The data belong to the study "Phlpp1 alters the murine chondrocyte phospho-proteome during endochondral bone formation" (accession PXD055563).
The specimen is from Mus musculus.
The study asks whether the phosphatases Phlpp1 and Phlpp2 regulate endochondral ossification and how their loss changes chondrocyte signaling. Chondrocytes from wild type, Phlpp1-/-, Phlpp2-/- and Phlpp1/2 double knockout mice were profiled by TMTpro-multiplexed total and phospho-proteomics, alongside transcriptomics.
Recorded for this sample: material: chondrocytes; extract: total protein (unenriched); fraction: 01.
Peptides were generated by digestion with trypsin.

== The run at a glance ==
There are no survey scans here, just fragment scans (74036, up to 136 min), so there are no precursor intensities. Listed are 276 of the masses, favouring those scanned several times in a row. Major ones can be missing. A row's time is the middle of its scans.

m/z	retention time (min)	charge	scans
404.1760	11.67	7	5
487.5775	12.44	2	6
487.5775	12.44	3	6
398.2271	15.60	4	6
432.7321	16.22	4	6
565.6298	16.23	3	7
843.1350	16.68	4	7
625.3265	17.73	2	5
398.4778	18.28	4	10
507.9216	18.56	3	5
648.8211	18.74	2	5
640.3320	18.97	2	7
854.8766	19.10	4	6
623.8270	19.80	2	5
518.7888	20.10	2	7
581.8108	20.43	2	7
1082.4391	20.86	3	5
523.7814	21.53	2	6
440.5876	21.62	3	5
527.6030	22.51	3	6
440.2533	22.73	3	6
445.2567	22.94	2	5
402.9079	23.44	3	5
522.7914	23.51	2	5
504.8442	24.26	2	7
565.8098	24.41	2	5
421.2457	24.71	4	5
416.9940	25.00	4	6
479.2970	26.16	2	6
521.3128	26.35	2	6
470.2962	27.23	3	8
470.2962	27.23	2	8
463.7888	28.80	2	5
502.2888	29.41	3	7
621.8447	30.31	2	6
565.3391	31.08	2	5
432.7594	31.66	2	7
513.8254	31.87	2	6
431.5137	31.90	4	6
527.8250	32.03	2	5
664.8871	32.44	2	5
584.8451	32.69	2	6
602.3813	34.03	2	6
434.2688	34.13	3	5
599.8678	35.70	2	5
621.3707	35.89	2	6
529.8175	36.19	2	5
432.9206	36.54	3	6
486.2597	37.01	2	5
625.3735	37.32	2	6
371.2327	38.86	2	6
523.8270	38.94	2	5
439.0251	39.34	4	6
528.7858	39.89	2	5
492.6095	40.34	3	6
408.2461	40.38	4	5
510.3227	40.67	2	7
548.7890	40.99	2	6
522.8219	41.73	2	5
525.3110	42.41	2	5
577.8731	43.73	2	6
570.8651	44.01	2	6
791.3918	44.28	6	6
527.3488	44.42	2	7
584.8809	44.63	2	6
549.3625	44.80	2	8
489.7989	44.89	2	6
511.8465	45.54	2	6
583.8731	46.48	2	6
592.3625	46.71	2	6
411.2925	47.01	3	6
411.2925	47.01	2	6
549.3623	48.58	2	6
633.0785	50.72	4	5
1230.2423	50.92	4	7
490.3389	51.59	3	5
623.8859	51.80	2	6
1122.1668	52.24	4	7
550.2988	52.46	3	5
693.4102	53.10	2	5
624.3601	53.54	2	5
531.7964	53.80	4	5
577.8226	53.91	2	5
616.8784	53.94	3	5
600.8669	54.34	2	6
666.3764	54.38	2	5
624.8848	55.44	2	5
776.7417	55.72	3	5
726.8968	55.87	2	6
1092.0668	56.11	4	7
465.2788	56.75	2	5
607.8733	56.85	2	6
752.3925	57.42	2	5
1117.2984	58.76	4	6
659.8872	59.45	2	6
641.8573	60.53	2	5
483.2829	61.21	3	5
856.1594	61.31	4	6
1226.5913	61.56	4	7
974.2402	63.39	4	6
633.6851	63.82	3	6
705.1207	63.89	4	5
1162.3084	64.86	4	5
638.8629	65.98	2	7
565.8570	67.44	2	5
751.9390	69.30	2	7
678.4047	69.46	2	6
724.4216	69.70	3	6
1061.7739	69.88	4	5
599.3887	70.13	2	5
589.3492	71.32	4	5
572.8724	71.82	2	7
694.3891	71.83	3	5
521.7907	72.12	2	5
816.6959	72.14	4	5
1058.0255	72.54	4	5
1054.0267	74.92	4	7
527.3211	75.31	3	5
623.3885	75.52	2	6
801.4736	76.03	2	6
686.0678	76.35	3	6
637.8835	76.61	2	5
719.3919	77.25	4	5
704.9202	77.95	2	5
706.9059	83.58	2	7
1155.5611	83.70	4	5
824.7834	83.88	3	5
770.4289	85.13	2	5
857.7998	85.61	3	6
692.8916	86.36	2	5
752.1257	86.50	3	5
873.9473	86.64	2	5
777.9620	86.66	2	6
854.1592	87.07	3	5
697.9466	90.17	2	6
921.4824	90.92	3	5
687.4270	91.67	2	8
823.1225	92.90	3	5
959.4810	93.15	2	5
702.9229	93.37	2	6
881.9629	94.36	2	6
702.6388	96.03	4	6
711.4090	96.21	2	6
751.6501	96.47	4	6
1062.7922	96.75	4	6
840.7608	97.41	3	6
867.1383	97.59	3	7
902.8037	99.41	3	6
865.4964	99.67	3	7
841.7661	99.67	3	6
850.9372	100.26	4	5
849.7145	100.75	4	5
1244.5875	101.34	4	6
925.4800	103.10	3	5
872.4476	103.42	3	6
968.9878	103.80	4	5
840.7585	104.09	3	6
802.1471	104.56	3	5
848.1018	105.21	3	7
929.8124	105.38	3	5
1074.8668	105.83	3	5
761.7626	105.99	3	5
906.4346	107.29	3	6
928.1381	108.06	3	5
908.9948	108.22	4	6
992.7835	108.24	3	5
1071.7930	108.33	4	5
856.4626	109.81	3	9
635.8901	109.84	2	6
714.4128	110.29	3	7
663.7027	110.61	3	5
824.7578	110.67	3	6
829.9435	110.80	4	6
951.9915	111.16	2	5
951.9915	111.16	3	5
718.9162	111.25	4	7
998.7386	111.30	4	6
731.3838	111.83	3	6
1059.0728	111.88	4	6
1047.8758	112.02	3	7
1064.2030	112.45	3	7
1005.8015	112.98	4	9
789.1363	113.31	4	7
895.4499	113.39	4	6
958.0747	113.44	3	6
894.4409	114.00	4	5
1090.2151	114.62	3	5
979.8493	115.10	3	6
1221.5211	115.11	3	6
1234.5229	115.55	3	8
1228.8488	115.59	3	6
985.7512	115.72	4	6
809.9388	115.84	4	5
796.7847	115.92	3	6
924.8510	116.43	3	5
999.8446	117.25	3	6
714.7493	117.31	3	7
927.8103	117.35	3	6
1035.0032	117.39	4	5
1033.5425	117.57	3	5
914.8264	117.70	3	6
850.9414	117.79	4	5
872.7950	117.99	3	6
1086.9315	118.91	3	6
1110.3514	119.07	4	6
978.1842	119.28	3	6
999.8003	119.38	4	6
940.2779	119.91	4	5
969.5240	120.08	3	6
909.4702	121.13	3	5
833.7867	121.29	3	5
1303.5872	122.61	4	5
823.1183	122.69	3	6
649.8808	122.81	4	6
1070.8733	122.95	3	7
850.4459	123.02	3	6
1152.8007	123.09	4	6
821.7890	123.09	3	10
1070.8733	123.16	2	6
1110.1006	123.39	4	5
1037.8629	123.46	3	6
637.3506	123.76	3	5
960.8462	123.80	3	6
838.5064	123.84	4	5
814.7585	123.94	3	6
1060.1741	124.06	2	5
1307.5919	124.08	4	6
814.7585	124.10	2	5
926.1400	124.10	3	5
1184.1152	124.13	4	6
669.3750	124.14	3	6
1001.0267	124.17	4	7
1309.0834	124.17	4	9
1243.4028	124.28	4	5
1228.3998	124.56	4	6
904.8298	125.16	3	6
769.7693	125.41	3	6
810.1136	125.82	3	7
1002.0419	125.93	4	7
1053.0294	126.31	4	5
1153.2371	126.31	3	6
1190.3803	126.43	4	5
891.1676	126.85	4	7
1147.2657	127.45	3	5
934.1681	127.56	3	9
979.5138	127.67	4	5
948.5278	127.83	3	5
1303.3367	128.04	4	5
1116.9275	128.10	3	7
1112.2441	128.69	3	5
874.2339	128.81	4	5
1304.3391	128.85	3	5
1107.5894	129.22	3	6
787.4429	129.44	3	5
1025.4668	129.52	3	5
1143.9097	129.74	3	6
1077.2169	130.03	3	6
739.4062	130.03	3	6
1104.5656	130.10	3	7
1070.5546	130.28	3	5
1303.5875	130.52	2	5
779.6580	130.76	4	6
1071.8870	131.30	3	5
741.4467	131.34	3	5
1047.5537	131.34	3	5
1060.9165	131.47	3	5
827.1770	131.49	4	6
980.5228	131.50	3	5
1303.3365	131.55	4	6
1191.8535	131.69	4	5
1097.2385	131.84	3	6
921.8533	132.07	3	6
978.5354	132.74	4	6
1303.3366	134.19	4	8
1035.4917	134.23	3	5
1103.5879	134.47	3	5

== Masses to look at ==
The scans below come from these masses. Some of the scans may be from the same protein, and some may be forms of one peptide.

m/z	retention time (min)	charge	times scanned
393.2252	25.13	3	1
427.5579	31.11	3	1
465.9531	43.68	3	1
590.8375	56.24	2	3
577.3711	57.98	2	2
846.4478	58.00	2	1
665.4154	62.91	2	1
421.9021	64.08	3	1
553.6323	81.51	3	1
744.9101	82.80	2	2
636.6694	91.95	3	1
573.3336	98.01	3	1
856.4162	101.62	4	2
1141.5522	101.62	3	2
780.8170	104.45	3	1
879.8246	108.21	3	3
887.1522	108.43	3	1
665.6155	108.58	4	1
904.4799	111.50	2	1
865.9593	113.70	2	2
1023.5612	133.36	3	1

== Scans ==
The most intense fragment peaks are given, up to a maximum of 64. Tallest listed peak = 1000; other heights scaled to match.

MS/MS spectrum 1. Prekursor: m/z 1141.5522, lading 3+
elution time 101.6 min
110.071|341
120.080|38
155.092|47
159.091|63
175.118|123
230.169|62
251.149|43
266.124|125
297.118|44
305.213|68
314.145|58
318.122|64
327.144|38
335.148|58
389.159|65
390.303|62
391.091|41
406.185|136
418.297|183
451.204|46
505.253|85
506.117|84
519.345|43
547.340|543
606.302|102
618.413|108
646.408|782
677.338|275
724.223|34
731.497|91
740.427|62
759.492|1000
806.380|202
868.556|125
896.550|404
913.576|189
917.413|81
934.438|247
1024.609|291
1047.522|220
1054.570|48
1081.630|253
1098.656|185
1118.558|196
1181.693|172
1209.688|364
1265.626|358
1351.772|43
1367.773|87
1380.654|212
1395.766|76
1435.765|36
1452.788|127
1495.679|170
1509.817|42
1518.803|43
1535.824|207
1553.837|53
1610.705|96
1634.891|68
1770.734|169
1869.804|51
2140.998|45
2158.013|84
Explained peaks:
- y(1), 175.12
- y(2), 335.15
- y(3), 406.19
- y(4), 505.25
- y(5), 606.30
- y(6), 677.34
- y(7), 806.38
- y(8), 934.44
- y(9), 1047.52
- y(10), 1118.56
- y(11), 1265.63
- y(12), 1380.65
- y(13), 1495.68
- y(14), 1610.71
- y(15), 1770.73
- y(16), 1869.80
- b(1), 418.30
- b(2), 547.34
- b(3), 646.41
- b(4), 759.49
- b(5), 896.55
- b(6), 1024.61
- b(7), 1081.63
- b(8), 1209.69
- b(9), 1395.77
- b(10), 1452.79
- b(11), 1553.84
- b(16), 2158.01
- y(2)-NH3, 318.12
- y(3)-NH3, 389.16
- y(8)-NH3, 917.41
- b(10)-NH3, 1435.77
- b(11)-H2O, 1535.82
- b(12)-H2O, 1634.89
- b(16)-NH3, 2141.00
- a(1), 390.30
- a(2), 519.35
- a(3), 618.41
- a(4), 731.50
- a(5), 868.56
- a(8), 1181.69
- a(9), 1367.77
- internal-LH, 251.15
- internal-HQ, 266.12
- internal-QGQ, 314.15
- internal-C(+57.02)DD, 391.09
- internal-HQGQ, 451.20
- internal-C(+57.02)DDD, 506.12
- immonium H, 110.07
- immonium F, 120.08
- immonium W, 159.09
- whole tag, 305.21
Sequence: (+304.21)-LEVLHQGQWGTVC(+57.02)DDDFALQEATVAC(+57.02)R (0.99)
Source protein: Lysyl oxidase homolog 4 (Loxl4, Q924C6)

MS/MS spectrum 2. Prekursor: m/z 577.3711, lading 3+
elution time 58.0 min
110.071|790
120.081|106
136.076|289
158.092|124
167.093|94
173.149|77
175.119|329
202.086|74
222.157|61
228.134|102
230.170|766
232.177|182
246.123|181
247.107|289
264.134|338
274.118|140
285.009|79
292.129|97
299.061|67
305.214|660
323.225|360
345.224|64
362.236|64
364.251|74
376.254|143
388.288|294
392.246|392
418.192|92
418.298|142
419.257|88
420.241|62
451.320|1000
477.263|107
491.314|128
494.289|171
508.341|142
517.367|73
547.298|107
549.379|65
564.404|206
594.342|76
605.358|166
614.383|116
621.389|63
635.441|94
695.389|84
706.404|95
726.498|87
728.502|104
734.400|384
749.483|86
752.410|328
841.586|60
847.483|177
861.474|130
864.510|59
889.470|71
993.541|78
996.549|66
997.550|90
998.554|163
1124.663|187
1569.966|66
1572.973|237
Explained peaks: no assignments
Sequence: unidentified

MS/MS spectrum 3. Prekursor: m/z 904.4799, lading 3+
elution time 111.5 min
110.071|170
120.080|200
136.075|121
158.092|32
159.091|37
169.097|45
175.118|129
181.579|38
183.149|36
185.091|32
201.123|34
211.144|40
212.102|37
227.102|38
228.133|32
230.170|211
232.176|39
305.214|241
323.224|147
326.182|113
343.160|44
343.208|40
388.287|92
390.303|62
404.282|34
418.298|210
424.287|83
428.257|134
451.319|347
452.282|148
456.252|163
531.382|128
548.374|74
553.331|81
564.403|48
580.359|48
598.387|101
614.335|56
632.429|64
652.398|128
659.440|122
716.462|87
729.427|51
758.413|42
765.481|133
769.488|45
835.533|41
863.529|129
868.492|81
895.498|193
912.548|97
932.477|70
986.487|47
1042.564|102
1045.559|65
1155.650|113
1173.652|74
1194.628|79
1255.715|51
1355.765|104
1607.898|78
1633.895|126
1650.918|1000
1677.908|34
Explained peaks:
- y(1), 451.32
- y(2), 598.39
- y(3), 729.43
- b(1), 418.30
- b(2), 531.38
- b(3), 659.44
- b(4), 716.46
- b(5), 863.53
- b(8), 1194.63
- a(1), 390.30
- a(5), 835.53
- immonium F, 120.08
- whole tag, 305.21
Sequence: (+304.21)-LLQGFSEDM(+15.99)AIQAQQMFK(+304.21) picked at isotope +2 (0.95)
Source protein: Histone acetyltransferase type B catalytic subunit (Hat1, Q8BY71)

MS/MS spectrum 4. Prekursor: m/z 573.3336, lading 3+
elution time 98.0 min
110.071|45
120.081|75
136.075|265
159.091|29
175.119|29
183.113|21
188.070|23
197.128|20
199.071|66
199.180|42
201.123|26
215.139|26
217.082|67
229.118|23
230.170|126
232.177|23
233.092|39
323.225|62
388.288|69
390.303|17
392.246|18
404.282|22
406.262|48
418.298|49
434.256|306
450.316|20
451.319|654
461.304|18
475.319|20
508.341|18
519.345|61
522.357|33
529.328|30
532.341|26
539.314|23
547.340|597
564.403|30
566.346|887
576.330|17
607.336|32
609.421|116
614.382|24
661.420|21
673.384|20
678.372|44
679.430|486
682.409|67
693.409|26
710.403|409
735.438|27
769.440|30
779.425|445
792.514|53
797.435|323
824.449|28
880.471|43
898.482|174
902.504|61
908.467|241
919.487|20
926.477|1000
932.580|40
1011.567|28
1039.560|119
Explained peaks:
- y(1), 451.32
- y(2), 566.35
- y(3), 679.43
- y(4), 792.51
- b(1), 434.26
- b(2), 547.34
- b(3), 710.40
- b(4), 797.44
- b(5), 926.48
- b(6), 1039.56
- y(3)-H2O, 661.42
- b(2)-H2O, 529.33
- b(4)-H2O, 779.43
- b(5)-H2O, 908.47
- a(1), 406.26
- a(2), 519.35
- a(3), 682.41
- a(4), 769.44
- a(5), 898.48
- a(6), 1011.57
- internal-SE-H2O, 199.07
- internal-LD-CO, 201.12
- internal-SE, 217.08
- internal-LD, 229.12
- immonium Y, 136.08
Sequence: (+304.21)-ELYSEILDK(+304.21) (0.99)
Source protein: Large ribosomal subunit protein bL28m (Mrpl28, Q9D1B9)

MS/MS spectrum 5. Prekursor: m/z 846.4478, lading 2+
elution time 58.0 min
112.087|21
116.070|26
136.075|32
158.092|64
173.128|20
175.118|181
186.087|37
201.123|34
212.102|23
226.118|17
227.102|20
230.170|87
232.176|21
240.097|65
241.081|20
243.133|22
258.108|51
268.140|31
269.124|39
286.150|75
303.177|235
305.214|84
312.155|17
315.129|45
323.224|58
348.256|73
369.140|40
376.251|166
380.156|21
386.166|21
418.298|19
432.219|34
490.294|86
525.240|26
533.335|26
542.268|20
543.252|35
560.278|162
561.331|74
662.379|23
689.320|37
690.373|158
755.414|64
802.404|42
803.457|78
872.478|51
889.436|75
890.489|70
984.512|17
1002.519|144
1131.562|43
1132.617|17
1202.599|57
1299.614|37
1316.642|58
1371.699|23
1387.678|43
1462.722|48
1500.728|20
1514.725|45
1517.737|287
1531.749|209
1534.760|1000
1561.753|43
Explained peaks:
- y(1), 175.12
- y(2), 303.18
- y(3), 432.22
- y(4), 560.28
- y(5), 689.32
- y(6), 802.40
- y(7), 889.44
- y(8), 1002.52
- y(9), 1131.56
- y(10), 1202.60
- y(11), 1316.64
- b(1), 376.25
- b(2), 490.29
- b(3), 561.33
- b(4), 690.37
- b(5), 803.46
- b(6), 890.49
- b(8), 1132.62
- y(1)-NH3, 158.09
- y(2)-NH3, 286.15
- y(4)-H2O, 542.27
- y(4)-NH3, 543.25
- y(8)-H2O, 984.51
- y(11)-NH3, 1299.61
- b(6)-H2O, 872.48
- b(10)-H2O, 1371.70
- a(1), 348.26
- a(3), 533.34
- a(4), 662.38
- internal-LS-CO, 173.13
- internal-NA, 186.09
- internal-LS, 201.12
- internal-EQ-H2O, 240.10
- internal-EL, 243.13
- internal-EQ, 258.11
- internal-NAE, 315.13
- internal-QEQ, 386.17
- immonium R-NH3, 112.09
- whole tag, 305.21
Sequence: (+304.21)-ANAELSLEQEQR (0.99)
Source protein: Lysyl oxidase homolog 4 (Loxl4, Q924C6)

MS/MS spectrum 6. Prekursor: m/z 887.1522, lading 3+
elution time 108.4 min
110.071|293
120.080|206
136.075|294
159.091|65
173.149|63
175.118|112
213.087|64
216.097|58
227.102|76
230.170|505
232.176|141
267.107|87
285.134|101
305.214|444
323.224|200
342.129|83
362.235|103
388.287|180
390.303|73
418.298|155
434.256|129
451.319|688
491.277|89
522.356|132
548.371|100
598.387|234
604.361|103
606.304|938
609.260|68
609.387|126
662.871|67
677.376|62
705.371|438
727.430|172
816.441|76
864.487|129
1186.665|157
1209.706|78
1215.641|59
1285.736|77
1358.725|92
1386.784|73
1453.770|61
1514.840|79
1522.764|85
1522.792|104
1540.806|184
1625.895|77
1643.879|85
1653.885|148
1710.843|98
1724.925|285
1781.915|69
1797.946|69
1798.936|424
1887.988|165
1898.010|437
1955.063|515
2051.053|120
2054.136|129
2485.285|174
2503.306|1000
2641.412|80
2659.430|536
Explained peaks: no assignments
Sequence: unidentified

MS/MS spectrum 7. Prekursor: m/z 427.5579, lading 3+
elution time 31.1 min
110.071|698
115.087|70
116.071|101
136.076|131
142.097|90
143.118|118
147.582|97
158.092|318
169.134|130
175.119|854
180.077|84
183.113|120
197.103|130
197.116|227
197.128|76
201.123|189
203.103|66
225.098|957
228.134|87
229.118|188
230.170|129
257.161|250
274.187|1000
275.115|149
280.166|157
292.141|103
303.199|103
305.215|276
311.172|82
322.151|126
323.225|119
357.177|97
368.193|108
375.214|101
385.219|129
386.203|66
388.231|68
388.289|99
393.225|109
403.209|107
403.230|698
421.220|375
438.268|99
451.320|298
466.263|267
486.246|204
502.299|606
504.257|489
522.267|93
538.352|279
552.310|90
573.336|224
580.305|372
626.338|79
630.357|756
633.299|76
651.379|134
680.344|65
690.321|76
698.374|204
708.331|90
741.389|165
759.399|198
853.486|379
Explained peaks:
- y(1), 175.12
- y(2), 274.19
- y(3), 403.23
- y(4), 502.30
- y(5), 573.34
- y(6), 630.36
- y(7), 759.40
- b(2), 225.10
- b(3), 322.15
- b(4), 421.22
- b(5), 522.27
- b(7), 708.33
- y(1)-NH3, 158.09
- y(2)-NH3, 257.16
- y(3)-H2O, 385.22
- y(3)-NH3, 386.20
- y(7)-H2O, 741.39
- b(4)-H2O, 403.21
- b(5)-H2O, 504.26
- b(6)-H2O, 633.30
- b(7)-H2O, 690.32
- a(2), 197.10
- a(4), 393.23
- internal-PV-CO, 169.13
- internal-VT-H2O, 183.11
- internal-PV, 197.13
- internal-VT, 201.12
- internal-GAV, 228.13
- internal-VE, 229.12
- internal-EGAV, 357.18
- immonium H, 110.07
Sequence: HSPVTEGAVEVR (0.99)
Source protein: Lysyl oxidase homolog 4 (Loxl4, Q924C6)

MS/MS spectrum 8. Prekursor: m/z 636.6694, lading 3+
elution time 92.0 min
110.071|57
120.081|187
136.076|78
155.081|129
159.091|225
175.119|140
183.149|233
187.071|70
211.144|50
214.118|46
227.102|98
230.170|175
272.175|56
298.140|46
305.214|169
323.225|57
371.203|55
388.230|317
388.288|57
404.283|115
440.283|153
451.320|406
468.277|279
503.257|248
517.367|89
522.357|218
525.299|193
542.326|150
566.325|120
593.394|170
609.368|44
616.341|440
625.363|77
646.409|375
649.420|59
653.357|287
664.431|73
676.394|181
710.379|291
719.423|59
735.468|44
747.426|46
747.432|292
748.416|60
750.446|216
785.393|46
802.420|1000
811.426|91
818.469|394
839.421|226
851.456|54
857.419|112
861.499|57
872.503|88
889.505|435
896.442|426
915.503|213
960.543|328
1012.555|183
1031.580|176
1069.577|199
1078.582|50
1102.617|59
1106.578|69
Explained peaks:
- y(1), 175.12
- y(3), 388.23
- y(4), 503.26
- y(5), 616.34
- y(6), 802.42
- y(7), 915.50
- y(8), 1012.56
- y(9), 1069.58
- b(1), 468.28
- b(2), 525.30
- b(3), 653.36
- b(4), 710.38
- b(5), 839.42
- b(6), 896.44
- b(8), 1106.58
- y(3)-NH3, 371.20
- y(6)-NH3, 785.39
- a(1), 440.28
- a(3), 625.36
- a(5), 811.43
- a(8), 1078.58
- internal-GP, 155.08
- internal-PI-CO, 183.15
- internal-GE, 187.07
- internal-PI, 211.14
- internal-NV, 214.12
- immonium Y, 136.08
- immonium W, 159.09
- whole tag, 305.21
Sequence: (+304.21)-YGQGEGPIWLDNVR (0.99)
Source protein: Lysyl oxidase homolog 4 (Loxl4, Q924C6)

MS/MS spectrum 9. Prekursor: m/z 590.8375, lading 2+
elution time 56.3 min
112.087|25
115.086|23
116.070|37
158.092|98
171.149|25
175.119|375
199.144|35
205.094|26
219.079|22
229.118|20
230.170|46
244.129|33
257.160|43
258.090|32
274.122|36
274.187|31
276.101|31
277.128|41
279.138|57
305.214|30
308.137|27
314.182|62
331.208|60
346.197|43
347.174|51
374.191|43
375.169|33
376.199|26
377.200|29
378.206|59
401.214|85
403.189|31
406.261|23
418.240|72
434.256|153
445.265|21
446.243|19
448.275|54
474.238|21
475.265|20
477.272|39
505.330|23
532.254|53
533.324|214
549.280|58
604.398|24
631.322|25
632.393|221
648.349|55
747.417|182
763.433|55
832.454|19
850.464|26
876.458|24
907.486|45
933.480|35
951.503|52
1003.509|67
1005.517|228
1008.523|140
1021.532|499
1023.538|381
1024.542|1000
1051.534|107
Explained peaks:
- y(1), 175.12
- y(2), 274.19
- y(3), 331.21
- y(4), 418.24
- y(5), 549.28
- y(6), 648.35
- y(7), 747.42
- b(1), 434.26
- b(2), 533.32
- b(3), 632.39
- b(4), 763.43
- b(5), 850.46
- b(6), 907.49
- y(1)-NH3, 158.09
- y(2)-NH3, 257.16
- y(3)-NH3, 314.18
- y(4)-NH3, 401.21
- y(5)-NH3, 532.25
- y(6)-NH3, 631.32
- b(5)-H2O, 832.45
- a(1), 406.26
- a(2), 505.33
- a(3), 604.40
- internal-SGV, 244.13
- internal-MSG-H2O, 258.09
- internal-MSG, 276.10
- internal-VMSG, 375.17
- immonium R-NH3, 112.09
- whole tag, 305.21
Sequence: (+304.21)-EVVMSGVR (0.99)
Source protein: Lysyl oxidase homolog 4 (Loxl4, Q924C6) (or a close relative)

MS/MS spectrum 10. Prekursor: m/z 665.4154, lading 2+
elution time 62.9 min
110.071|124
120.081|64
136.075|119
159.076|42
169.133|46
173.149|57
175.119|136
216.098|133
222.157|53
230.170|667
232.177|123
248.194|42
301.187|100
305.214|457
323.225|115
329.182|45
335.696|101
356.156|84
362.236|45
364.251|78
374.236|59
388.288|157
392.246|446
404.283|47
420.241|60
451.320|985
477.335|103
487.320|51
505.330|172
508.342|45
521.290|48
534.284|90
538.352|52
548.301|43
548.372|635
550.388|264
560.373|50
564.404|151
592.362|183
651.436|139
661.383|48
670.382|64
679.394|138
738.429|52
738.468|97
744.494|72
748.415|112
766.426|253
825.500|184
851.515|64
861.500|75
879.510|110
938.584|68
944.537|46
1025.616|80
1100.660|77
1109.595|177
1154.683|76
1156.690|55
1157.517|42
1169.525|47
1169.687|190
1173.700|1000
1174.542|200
Explained peaks:
- y(1), 451.32
- y(2), 564.40
- y(3), 651.44
- y(4), 738.47
- y(5), 825.50
- y(6), 938.58
- b(1), 392.25
- b(2), 505.33
- b(3), 592.36
- b(4), 679.39
- b(5), 766.43
- b(6), 879.51
- b(2)-H2O, 487.32
- b(4)-H2O, 661.38
- b(5)-H2O, 748.42
- b(6)-H2O, 861.50
- a(1), 364.25
- a(2), 477.34
- a(5), 738.43
- a(6), 851.52
- whole tag, 305.21
Sequence: (+304.21)-SISSSLK(+304.21) (0.50) or (+304.21)-SLSSSLK(+304.21) (0.50)
The sequence fits with Ile and with Leu.
Source protein: Inhibitor of Bruton tyrosine kinase (Ibtk, Q6ZPR6) (or a close relative)

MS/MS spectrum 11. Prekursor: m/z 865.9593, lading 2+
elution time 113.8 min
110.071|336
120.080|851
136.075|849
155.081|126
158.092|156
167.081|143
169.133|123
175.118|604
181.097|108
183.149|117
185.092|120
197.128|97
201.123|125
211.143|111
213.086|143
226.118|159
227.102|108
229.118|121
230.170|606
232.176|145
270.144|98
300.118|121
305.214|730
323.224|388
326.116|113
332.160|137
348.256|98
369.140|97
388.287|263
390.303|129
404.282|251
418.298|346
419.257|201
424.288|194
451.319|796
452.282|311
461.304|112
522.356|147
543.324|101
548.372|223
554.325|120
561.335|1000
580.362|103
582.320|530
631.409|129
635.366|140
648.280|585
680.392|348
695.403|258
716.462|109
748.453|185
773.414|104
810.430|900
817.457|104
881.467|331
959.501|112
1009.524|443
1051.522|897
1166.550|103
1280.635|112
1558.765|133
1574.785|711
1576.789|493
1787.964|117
Explained peaks:
- y(1), 175.12
- y(5), 561.34
- y(7), 773.41
- y(9), 1051.52
- y(10), 1166.55
- b(1), 452.28
- b(3), 680.39
- y(1)-NH3, 158.09
- y(5)-H2O, 543.32
- a(1), 424.29
- internal-PDS, 300.12
- immonium F, 120.08
- whole tag, 305.21
Sequence: (+304.21)-FIDMFPDSSLVR (0.99)
Source protein: ATP-dependent RNA helicase SUPV3L1, mitochondrial (Supv3l1, Q80YD1)

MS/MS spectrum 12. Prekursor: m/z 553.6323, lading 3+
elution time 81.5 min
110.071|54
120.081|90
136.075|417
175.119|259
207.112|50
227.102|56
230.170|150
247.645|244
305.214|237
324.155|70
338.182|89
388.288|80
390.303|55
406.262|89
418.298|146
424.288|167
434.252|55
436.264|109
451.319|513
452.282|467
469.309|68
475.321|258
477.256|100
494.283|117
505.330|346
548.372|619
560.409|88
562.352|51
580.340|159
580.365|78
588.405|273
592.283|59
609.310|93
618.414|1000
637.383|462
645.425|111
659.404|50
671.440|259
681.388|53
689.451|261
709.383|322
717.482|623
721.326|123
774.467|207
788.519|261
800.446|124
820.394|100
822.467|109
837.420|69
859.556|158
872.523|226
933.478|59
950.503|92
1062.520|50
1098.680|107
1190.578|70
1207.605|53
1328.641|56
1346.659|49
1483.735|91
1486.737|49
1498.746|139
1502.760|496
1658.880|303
Explained peaks:
- y(1), 175.12
- y(3), 494.28
- y(3)++, 247.65
- y(4), 609.31
- y(6), 837.42
- y(7), 950.50
- y(9), 1207.61
- b(1), 452.28
- b(2), 580.34
- b(3), 709.38
- b(4), 822.47
- y(3)-NH3, 477.26
- y(4)-NH3, 592.28
- y(5)-NH3, 721.33
- y(6)-NH3, 820.39
- y(7)-NH3, 933.48
- y(8)-NH3, 1062.52
- y(9)-NH3, 1190.58
- a(1), 424.29
- a(3), 681.39
- precursor, 1658.88
- immonium F, 120.08
- immonium Y, 136.08
- whole tag, 305.21
Sequence: (+304.21)-FQELVEDYRR (0.99)
Source protein: Histone acetyltransferase type B catalytic subunit (Hat1, Q8BY71)

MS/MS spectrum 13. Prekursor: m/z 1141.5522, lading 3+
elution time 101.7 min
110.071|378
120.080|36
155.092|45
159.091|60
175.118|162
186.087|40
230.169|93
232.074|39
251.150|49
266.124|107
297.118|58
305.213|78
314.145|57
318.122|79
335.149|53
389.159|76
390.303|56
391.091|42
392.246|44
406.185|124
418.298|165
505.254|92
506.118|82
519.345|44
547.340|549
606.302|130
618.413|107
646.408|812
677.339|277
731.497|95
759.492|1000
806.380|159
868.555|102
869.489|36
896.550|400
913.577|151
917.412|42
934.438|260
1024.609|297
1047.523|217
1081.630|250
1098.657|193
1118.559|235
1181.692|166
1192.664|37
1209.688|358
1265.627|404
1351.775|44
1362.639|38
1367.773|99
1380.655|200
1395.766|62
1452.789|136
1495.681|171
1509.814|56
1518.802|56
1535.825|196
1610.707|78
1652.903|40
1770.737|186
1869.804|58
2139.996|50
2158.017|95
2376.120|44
Same precursor as scan 1 and at about the same time. The peaks in common include that scan's y(9), y(10), y(11), y(12), y(13), y(14), y(15) and y(16).
Explained peaks:
- y(1), 175.12
- y(2), 335.15
- y(3), 406.19
- y(4), 505.25
- y(5), 606.30
- y(6), 677.34
- y(7), 806.38
- y(8), 934.44
- y(9), 1047.52
- y(10), 1118.56
- y(11), 1265.63
- y(12), 1380.66
- y(13), 1495.68
- y(14), 1610.71
- y(15), 1770.74
- y(16), 1869.80
- b(1), 418.30
- b(2), 547.34
- b(3), 646.41
- b(4), 759.49
- b(5), 896.55
- b(6), 1024.61
- b(7), 1081.63
- b(8), 1209.69
- b(9), 1395.77
- b(10), 1452.79
- b(12), 1652.90
- b(16), 2158.02
- b(18), 2376.12
- y(2)-NH3, 318.12
- y(3)-NH3, 389.16
- y(8)-NH3, 917.41
- y(12)-H2O, 1362.64
- b(8)-NH3, 1192.66
- b(11)-H2O, 1535.83
- b(16)-H2O, 2140.00
- a(1), 390.30
- a(2), 519.35
- a(3), 618.41
- a(4), 731.50
- a(5), 868.56
- a(8), 1181.69
- a(9), 1367.77
- internal-QG, 186.09
- internal-AC(+57.02), 232.07
- internal-LH, 251.15
- internal-HQ, 266.12
- internal-QGQ, 314.15
- internal-C(+57.02)DD, 391.09
- internal-C(+57.02)DDD, 506.12
- immonium H, 110.07
- immonium F, 120.08
- immonium W, 159.09
- whole tag, 305.21
Sequence: (+304.21)-LEVLHQGQWGTVC(+57.02)DDDFALQEATVAC(+57.02)R (0.99)
Source protein: Lysyl oxidase homolog 4 (Loxl4, Q924C6)

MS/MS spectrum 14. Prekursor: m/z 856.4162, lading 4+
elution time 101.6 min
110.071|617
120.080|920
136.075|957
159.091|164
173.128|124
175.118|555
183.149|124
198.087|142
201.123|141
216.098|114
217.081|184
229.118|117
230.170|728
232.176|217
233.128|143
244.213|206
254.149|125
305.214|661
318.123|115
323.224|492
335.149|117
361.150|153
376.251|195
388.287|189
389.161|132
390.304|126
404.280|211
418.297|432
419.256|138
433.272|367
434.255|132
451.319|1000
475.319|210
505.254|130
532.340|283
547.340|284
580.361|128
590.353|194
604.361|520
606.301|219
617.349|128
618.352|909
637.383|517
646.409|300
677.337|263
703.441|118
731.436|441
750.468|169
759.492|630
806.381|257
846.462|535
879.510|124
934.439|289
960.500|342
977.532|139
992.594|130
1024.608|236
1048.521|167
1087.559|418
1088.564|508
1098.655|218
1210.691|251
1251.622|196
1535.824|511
The same neutral mass as scan 1, at another charge and at about the same time. Recurring here: that scan's b(6), y(1), y(2), y(4), y(5), y(6), y(7) and y(8).
Explained peaks:
- y(1), 175.12
- y(2), 335.15
- y(4), 505.25
- y(5), 606.30
- y(6), 677.34
- y(7), 806.38
- y(8), 934.44
- b(1), 418.30
- b(2), 547.34
- b(3), 646.41
- b(4), 759.49
- b(6), 1024.61
- y(2)-NH3, 318.12
- y(3)-NH3, 389.16
- b(11)-H2O, 1535.82
- a(1), 390.30
- internal-TVC(+57.02), 361.15
- immonium H, 110.07
- immonium F, 120.08
- immonium W, 159.09
- whole tag, 305.21
Sequence: (+304.21)-LEVLHQGQWGTVC(+57.02)DDDFALQEATVAC(+57.02)R (0.90)
Source protein: Lysyl oxidase homolog 4 (Loxl4, Q924C6)

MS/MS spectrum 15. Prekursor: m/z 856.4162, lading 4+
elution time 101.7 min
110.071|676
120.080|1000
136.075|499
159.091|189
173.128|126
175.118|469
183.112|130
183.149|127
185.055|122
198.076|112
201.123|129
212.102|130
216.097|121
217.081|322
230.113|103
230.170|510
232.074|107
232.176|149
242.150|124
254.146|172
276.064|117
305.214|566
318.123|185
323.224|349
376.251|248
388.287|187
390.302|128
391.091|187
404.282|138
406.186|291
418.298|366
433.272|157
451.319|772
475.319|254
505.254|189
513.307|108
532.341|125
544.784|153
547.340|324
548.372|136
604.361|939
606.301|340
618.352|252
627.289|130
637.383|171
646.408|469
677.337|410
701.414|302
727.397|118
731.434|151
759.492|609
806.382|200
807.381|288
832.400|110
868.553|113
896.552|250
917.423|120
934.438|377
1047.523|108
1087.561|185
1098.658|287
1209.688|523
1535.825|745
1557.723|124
The same precursor as scan 14 and at about the same time. Shared peaks include that scan's b(3), b(4), y(1), y(4), y(5), y(6), y(7) and y(8).
Explained peaks:
- y(1), 175.12
- y(3), 406.19
- y(4), 505.25
- y(5), 606.30
- y(6), 677.34
- y(7), 806.38
- y(8), 934.44
- y(9), 1047.52
- b(1), 418.30
- b(2), 547.34
- b(3), 646.41
- b(4), 759.49
- b(5), 896.55
- b(8), 1209.69
- y(2)-NH3, 318.12
- b(11)-H2O, 1535.83
- a(1), 390.30
- a(5), 868.55
- internal-TV-CO, 173.13
- internal-TV-H2O, 183.11
- internal-TV, 201.12
- internal-AC(+57.02), 232.07
- internal-LQ, 242.15
- internal-C(+57.02)D, 276.06
- internal-C(+57.02)DD, 391.09
- immonium H, 110.07
- immonium F, 120.08
- immonium W, 159.09
- whole tag, 305.21
Sequence: (+304.21)-LEVLHQGQWGTVC(+57.02)DDDFALQEATVAC(+57.02)R (0.99)
Source protein: Lysyl oxidase homolog 4 (Loxl4, Q924C6)

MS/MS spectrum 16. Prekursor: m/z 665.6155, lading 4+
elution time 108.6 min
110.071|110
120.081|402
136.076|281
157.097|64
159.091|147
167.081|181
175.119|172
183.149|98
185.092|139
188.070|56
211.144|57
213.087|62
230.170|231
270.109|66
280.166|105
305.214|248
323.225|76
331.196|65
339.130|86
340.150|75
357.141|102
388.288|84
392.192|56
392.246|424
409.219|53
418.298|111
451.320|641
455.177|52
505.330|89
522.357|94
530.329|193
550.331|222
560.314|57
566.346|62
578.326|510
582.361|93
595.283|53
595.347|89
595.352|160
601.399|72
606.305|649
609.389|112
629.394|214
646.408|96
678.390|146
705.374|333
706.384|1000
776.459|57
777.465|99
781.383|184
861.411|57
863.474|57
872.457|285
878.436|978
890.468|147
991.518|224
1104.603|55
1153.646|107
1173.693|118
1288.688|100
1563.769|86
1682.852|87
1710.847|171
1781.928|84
Explained peaks:
- y(1), 451.32
- y(2), 522.36
- y(3), 609.39
- b(3), 606.31
- b(4), 705.37
- b(13), 1710.85
- y(2)-NH3, 505.33
- y(7)-H2O++, 530.33
- a(13), 1682.85
- whole tag, 305.21
Sequence: (+304.21)-GEDVPLTEQTVSQVLQSAK(+304.21), carrying a sodium ion in place of a proton (+21.982 Da) at an undetermined site (0.40) or something else (0.60)
Source protein: Coatomer subunit zeta-1 (Copz1, P61924), if the peptide is right

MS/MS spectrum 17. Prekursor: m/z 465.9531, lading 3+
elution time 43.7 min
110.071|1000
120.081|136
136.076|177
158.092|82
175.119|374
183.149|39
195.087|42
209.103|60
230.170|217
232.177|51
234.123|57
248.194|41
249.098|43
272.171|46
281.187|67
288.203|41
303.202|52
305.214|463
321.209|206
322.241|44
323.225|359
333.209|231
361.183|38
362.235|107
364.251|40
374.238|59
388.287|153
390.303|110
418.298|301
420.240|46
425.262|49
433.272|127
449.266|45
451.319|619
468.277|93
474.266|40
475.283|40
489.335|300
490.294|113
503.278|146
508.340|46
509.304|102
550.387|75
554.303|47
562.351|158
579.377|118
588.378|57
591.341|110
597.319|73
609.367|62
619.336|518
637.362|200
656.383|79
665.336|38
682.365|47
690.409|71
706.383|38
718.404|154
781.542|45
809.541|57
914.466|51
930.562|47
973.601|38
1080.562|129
Explained peaks:
- y(1), 451.32
- y(2), 579.38
- b(1), 433.27
- b(2), 490.29
- b(3), 619.34
- b(4), 718.40
- y(2)-NH3, 562.35
- a(3), 591.34
- a(4), 690.41
- whole tag, 305.21
Sequence: (+304.21)-QGEVVQK(+304.21) (0.98)
Source protein: Isoform 2 of Negative elongation factor B (Nelfb, Q8C4Y3-3) (or a close relative)

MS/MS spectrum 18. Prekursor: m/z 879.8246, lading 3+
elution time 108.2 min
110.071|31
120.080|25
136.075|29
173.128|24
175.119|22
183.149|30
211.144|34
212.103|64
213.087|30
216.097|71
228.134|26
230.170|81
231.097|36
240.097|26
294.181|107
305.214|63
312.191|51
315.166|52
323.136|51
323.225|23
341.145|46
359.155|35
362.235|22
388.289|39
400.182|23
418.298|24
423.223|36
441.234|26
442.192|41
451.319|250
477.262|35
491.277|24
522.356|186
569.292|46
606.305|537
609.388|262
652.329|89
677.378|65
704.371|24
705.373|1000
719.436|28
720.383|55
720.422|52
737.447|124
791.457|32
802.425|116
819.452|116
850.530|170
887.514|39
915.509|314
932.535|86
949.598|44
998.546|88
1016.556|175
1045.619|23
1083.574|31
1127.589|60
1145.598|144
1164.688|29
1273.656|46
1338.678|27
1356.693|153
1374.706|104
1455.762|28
Explained peaks:
- y(1), 451.32
- y(2), 522.36
- y(3), 609.39
- y(4), 737.45
- y(5), 850.53
- y(6), 949.60
- y(8), 1164.69
- b(1), 362.24
- b(2), 491.28
- b(3), 606.31
- b(4), 705.37
- b(5), 802.43
- b(6), 915.51
- b(7), 1016.56
- b(8), 1145.60
- b(9), 1273.66
- b(10), 1374.71
- y(4)-H2O, 719.44
- y(4)-NH3, 720.42
- b(7)-H2O, 998.55
- b(8)-H2O, 1127.59
- b(10)-H2O, 1356.69
- b(11)-H2O, 1455.76
- a(4), 677.38
- a(6), 887.51
- internal-PL-CO, 183.15
- internal-PL, 211.14
- internal-TE-H2O, 213.09
- internal-SQ, 216.10
- internal-QV, 228.13
- internal-TE, 231.10
- internal-PLT-H2O, 294.18
- internal-PLT, 312.19
- internal-VSQ, 315.17
- internal-TEQ-H2O, 341.15
- internal-TEQ, 359.16
- internal-PLTE, 441.23
- internal-PLTEQ, 569.29
- whole tag, 305.21
Sequence: (+304.21)-GEDVPLTEQTVSQVLQSAK(+304.21) (0.99)
Source protein: Coatomer subunit zeta-1 (Copz1, P61924)

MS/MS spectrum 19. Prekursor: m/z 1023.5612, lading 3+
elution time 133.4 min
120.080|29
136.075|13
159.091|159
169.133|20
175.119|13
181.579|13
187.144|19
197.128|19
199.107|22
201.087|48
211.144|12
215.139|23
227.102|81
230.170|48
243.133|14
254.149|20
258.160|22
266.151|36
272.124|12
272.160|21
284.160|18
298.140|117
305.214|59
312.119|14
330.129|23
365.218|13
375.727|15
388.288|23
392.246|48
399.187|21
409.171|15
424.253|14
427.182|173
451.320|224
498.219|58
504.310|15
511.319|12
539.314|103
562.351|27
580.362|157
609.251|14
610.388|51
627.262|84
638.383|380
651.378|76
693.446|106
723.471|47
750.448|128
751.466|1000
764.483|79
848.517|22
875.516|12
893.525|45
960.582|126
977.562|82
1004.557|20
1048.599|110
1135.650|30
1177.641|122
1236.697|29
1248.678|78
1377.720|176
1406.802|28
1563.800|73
Explained peaks:
- y(1), 451.32
- y(2), 580.36
- y(3), 693.45
- y(4), 764.48
- y(5), 893.53
- y(7), 1135.65
- y(8), 1236.70
- y(10), 1406.80
- b(1), 392.25
- b(2), 539.31
- b(3), 638.38
- b(4), 751.47
- b(5), 848.52
- b(6), 977.56
- b(7), 1048.60
- b(8), 1177.64
- b(9), 1248.68
- b(10), 1377.72
- b(11), 1563.80
- y(2)-H2O, 562.35
- y(5)-H2O, 875.52
- y(6)-H2O, 1004.56
- a(2), 511.32
- a(3), 610.39
- a(4), 723.47
- internal-LT-CO, 187.14
- internal-LT-H2O, 197.13
- internal-PE-CO, 199.11
- internal-EA, 201.09
- internal-IP, 211.14
- internal-LT, 215.14
- internal-PE, 227.10
- internal-LE, 243.13
- internal-GLT-H2O, 254.15
- internal-AEA, 272.12
- internal-GLT, 272.16
- internal-PEA, 298.14
- internal-EAE-H2O, 312.12
- internal-EAE, 330.13
- internal-PEAE, 427.18
- internal-PEAEA, 498.22
- internal-PEAEAE, 627.26
- immonium F, 120.08
- immonium W, 159.09
- whole tag, 305.21
Sequence: (+304.21)-SFVIPEAEAEWVGLTLEEALEK(+304.21) (0.99)
Source protein: Large ribosomal subunit protein bL28m (Mrpl28, Q9D1B9)

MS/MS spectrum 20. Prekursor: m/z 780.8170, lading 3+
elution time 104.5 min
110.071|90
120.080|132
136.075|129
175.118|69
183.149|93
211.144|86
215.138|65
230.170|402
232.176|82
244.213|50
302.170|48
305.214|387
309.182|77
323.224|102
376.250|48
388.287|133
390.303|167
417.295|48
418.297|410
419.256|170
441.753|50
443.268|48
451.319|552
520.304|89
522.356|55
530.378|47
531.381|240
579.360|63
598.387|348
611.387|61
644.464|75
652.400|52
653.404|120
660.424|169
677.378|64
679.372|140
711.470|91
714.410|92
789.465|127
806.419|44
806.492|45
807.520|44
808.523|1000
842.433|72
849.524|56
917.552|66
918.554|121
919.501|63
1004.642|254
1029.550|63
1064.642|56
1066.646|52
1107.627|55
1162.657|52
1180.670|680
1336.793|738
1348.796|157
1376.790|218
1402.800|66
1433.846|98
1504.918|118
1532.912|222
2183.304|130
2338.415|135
Explained peaks:
- y(1), 451.32
- y(2), 598.39
- y(3), 711.47
- y(4), 808.52
- y(6), 1004.64
- b(1), 418.30
- b(2), 531.38
- b(3), 660.42
- b(4), 789.47
- b(5)++, 611.39
- b(6), 1336.79
- b(7), 1433.85
- b(8), 1532.91
- a(1), 390.30
- a(8), 1504.92
- internal-PL-CO, 183.15
- internal-PL, 211.14
- internal-EK(+304.21)D, 677.38
- internal-EEK(+304.21)D, 806.42
- immonium F, 120.08
- whole tag, 305.21
Sequence: (+304.21)-LLEEK(+304.21)DPVPLFK(+304.21) (0.99)
Source protein: Large ribosomal subunit protein bL28m (Mrpl28, Q9D1B9)

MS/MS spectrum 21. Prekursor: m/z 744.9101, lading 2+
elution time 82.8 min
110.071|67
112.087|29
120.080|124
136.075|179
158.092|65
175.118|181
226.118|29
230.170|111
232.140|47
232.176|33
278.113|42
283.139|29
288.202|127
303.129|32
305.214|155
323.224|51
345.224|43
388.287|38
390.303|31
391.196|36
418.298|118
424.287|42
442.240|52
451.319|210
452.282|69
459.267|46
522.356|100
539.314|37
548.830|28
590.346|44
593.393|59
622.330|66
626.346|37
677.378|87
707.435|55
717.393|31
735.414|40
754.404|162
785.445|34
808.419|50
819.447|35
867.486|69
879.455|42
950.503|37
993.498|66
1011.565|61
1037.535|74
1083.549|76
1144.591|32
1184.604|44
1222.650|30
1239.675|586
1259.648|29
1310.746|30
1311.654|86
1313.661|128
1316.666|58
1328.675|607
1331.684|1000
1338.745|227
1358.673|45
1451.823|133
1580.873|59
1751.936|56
Explained peaks:
- y(1), 175.12
- y(2), 232.14
- y(3), 345.22
- y(4), 459.27
- y(5), 622.33
- y(6), 735.41
- y(8), 950.50
- y(9), 1037.54
- b(1), 452.28
- b(2), 539.31
- b(3), 626.35
- b(4), 754.40
- b(5), 867.49
- b(7), 1144.59
- y(1)-NH3, 158.09
- y(4)-NH3, 442.24
- b(8)-H2O, 1239.68
- a(1), 424.29
- internal-SSQ, 303.13
- internal-IYN, 391.20
- immonium R-NH3, 112.09
- immonium F, 120.08
- immonium Y, 136.08
- whole tag, 305.21
Sequence: (+304.21)-FSSQIYNLGR (0.99)
Source protein: Lysyl oxidase homolog 4 (Loxl4, Q924C6)

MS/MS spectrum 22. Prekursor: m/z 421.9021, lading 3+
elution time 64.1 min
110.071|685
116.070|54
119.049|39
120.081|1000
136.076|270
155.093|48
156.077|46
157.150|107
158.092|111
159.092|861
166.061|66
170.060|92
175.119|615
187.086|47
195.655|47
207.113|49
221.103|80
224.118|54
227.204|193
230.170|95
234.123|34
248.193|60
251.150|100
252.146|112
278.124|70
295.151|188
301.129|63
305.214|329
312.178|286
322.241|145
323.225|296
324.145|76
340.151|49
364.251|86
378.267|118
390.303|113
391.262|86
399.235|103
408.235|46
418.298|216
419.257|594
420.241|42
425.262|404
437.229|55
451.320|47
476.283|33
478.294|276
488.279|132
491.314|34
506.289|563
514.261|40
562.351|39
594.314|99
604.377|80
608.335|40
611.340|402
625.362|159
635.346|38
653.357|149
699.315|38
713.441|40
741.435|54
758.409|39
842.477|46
Explained peaks:
- y(1), 175.12
- y(2), 312.18
- y(3), 425.26
- y(4), 611.34
- y(5), 758.41
- b(1), 419.26
- b(2), 506.29
- b(3), 653.36
- y(1)-NH3, 158.09
- y(2)-NH3, 295.15
- y(3)-NH3, 408.24
- y(4)-NH3, 594.31
- b(2)-H2O, 488.28
- b(3)-H2O, 635.35
- a(1), 391.26
- a(2), 478.29
- a(3), 625.36
- internal-IH, 251.15
- internal-WIH, 437.23
- immonium H, 110.07
- immonium F, 120.08
- immonium W, 159.09
- whole tag, 305.21
Sequence: (+304.21)-NSFWIHR (0.99)
Source protein: Lysyl oxidase homolog 4 (Loxl4, Q924C6)

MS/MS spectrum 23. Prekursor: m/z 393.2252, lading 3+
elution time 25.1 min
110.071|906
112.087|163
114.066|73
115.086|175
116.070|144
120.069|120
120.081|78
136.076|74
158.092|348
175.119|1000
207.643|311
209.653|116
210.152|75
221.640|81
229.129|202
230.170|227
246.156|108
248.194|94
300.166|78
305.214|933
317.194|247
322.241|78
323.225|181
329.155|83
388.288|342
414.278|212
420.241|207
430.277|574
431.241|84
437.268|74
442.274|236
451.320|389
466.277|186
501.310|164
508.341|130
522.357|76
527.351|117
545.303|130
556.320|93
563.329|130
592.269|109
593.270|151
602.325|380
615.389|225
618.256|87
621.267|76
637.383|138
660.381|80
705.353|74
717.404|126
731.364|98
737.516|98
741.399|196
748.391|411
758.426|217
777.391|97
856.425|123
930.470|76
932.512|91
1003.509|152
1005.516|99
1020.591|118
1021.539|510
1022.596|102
Explained peaks:
- y(1), 175.12
- y(2), 246.16
- y(3), 317.19
- y(4), 430.28
- y(5), 545.30
- y(6), 602.33
- y(7), 758.43
- b(1), 420.24
- b(4), 748.39
- b(5)++, 431.24
- b(6), 932.51
- y(1)-NH3, 158.09
- y(2)-NH3, 229.13
- y(3)-NH3, 300.17
- y(7)-NH3, 741.40
- b(4)-NH3, 731.36
- internal-RGD, 329.16
- immonium R-NH3, 112.09
- whole tag, 305.21
Sequence: (+304.21)-DRGDLAAR (0.99)
Source protein: Ribonuclease H2 subunit B (Rnaseh2b, Q80ZV0)

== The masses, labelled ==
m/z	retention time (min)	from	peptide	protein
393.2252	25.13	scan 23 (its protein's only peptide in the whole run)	(+304.21)-DRGDLAAR	Rnaseh2b (rests on one peptide)
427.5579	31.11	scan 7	HSPVTEGAVEVR	Loxl4
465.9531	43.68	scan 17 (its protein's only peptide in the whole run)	(+304.21)-QGEVVQK(+304.21)	Nelfb (or a close relative) (rests on one peptide)
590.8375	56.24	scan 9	(+304.21)-EVVMSGVR	Loxl4 (or a close relative)
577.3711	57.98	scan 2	not assigned	-
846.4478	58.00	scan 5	(+304.21)-ANAELSLEQEQR	Loxl4
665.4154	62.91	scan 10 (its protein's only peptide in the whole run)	(+304.21)-SISSSLK(+304.21) (I or L uncertain)	Ibtk (or a close relative) (rests on one peptide)
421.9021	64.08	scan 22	(+304.21)-NSFWIHR	Loxl4
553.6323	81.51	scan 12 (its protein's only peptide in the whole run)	(+304.21)-FQELVEDYRR	Hat1 (rests on one peptide)
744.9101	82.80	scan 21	(+304.21)-FSSQIYNLGR	Loxl4
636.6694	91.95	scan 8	(+304.21)-YGQGEGPIWLDNVR	Loxl4
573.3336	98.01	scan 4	(+304.21)-ELYSEILDK(+304.21)	Mrpl28
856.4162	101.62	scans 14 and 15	(+304.21)-LEVLHQGQWGTVC(+57.02)DDDFALQEATVAC(+57.02)R	Loxl4
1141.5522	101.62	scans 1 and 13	(+304.21)-LEVLHQGQWGTVC(+57.02)DDDFALQEATVAC(+57.02)R	Loxl4
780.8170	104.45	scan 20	(+304.21)-LLEEK(+304.21)DPVPLFK(+304.21)	Mrpl28
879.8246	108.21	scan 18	(+304.21)-GEDVPLTEQTVSQVLQSAK(+304.21)	Copz1
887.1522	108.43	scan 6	not assigned	-
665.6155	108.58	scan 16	(+304.21)-GEDVPLTEQTVSQVLQSAK(+304.21) plus a sodium ion in place of a proton (+21.982 Da), site not determined (only a guess)	Copz1, if the peptide is right
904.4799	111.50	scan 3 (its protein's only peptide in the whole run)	(+304.21)-LLQGFSEDM(+15.99)AIQAQQMFK(+304.21) picked at isotope +2	Hat1 (rests on one peptide)
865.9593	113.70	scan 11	(+304.21)-FIDMFPDSSLVR	Supv3l1
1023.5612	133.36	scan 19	(+304.21)-SFVIPEAEAEWVGLTLEEALEK(+304.21)	Mrpl28

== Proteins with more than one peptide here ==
- Scans 1, 5, 7, 8, 9, 13, 14, 15, 21 and 22: 7 peptides of Lysyl oxidase homolog 4 (Loxl4, Q924C6). These scans cover residues 47-73, 89-102, 172-183, 243-249, 490-497, 585-594 and 740-751 of its 757 residues. 1 of the peptides could also come from a close relative.
- Scans 3 and 12: 2 peptides of Histone acetyltransferase type B catalytic subunit (Hat1, Q8BY71). These scans cover residues 302-319 and 399-408 of its 416 residues.
- Scans 4, 19 and 20: 3 peptides of Large ribosomal subunit protein bL28m (Mrpl28, Q9D1B9). These scans cover residues 113-121, 193-214 and 217-228 of its 257 residues.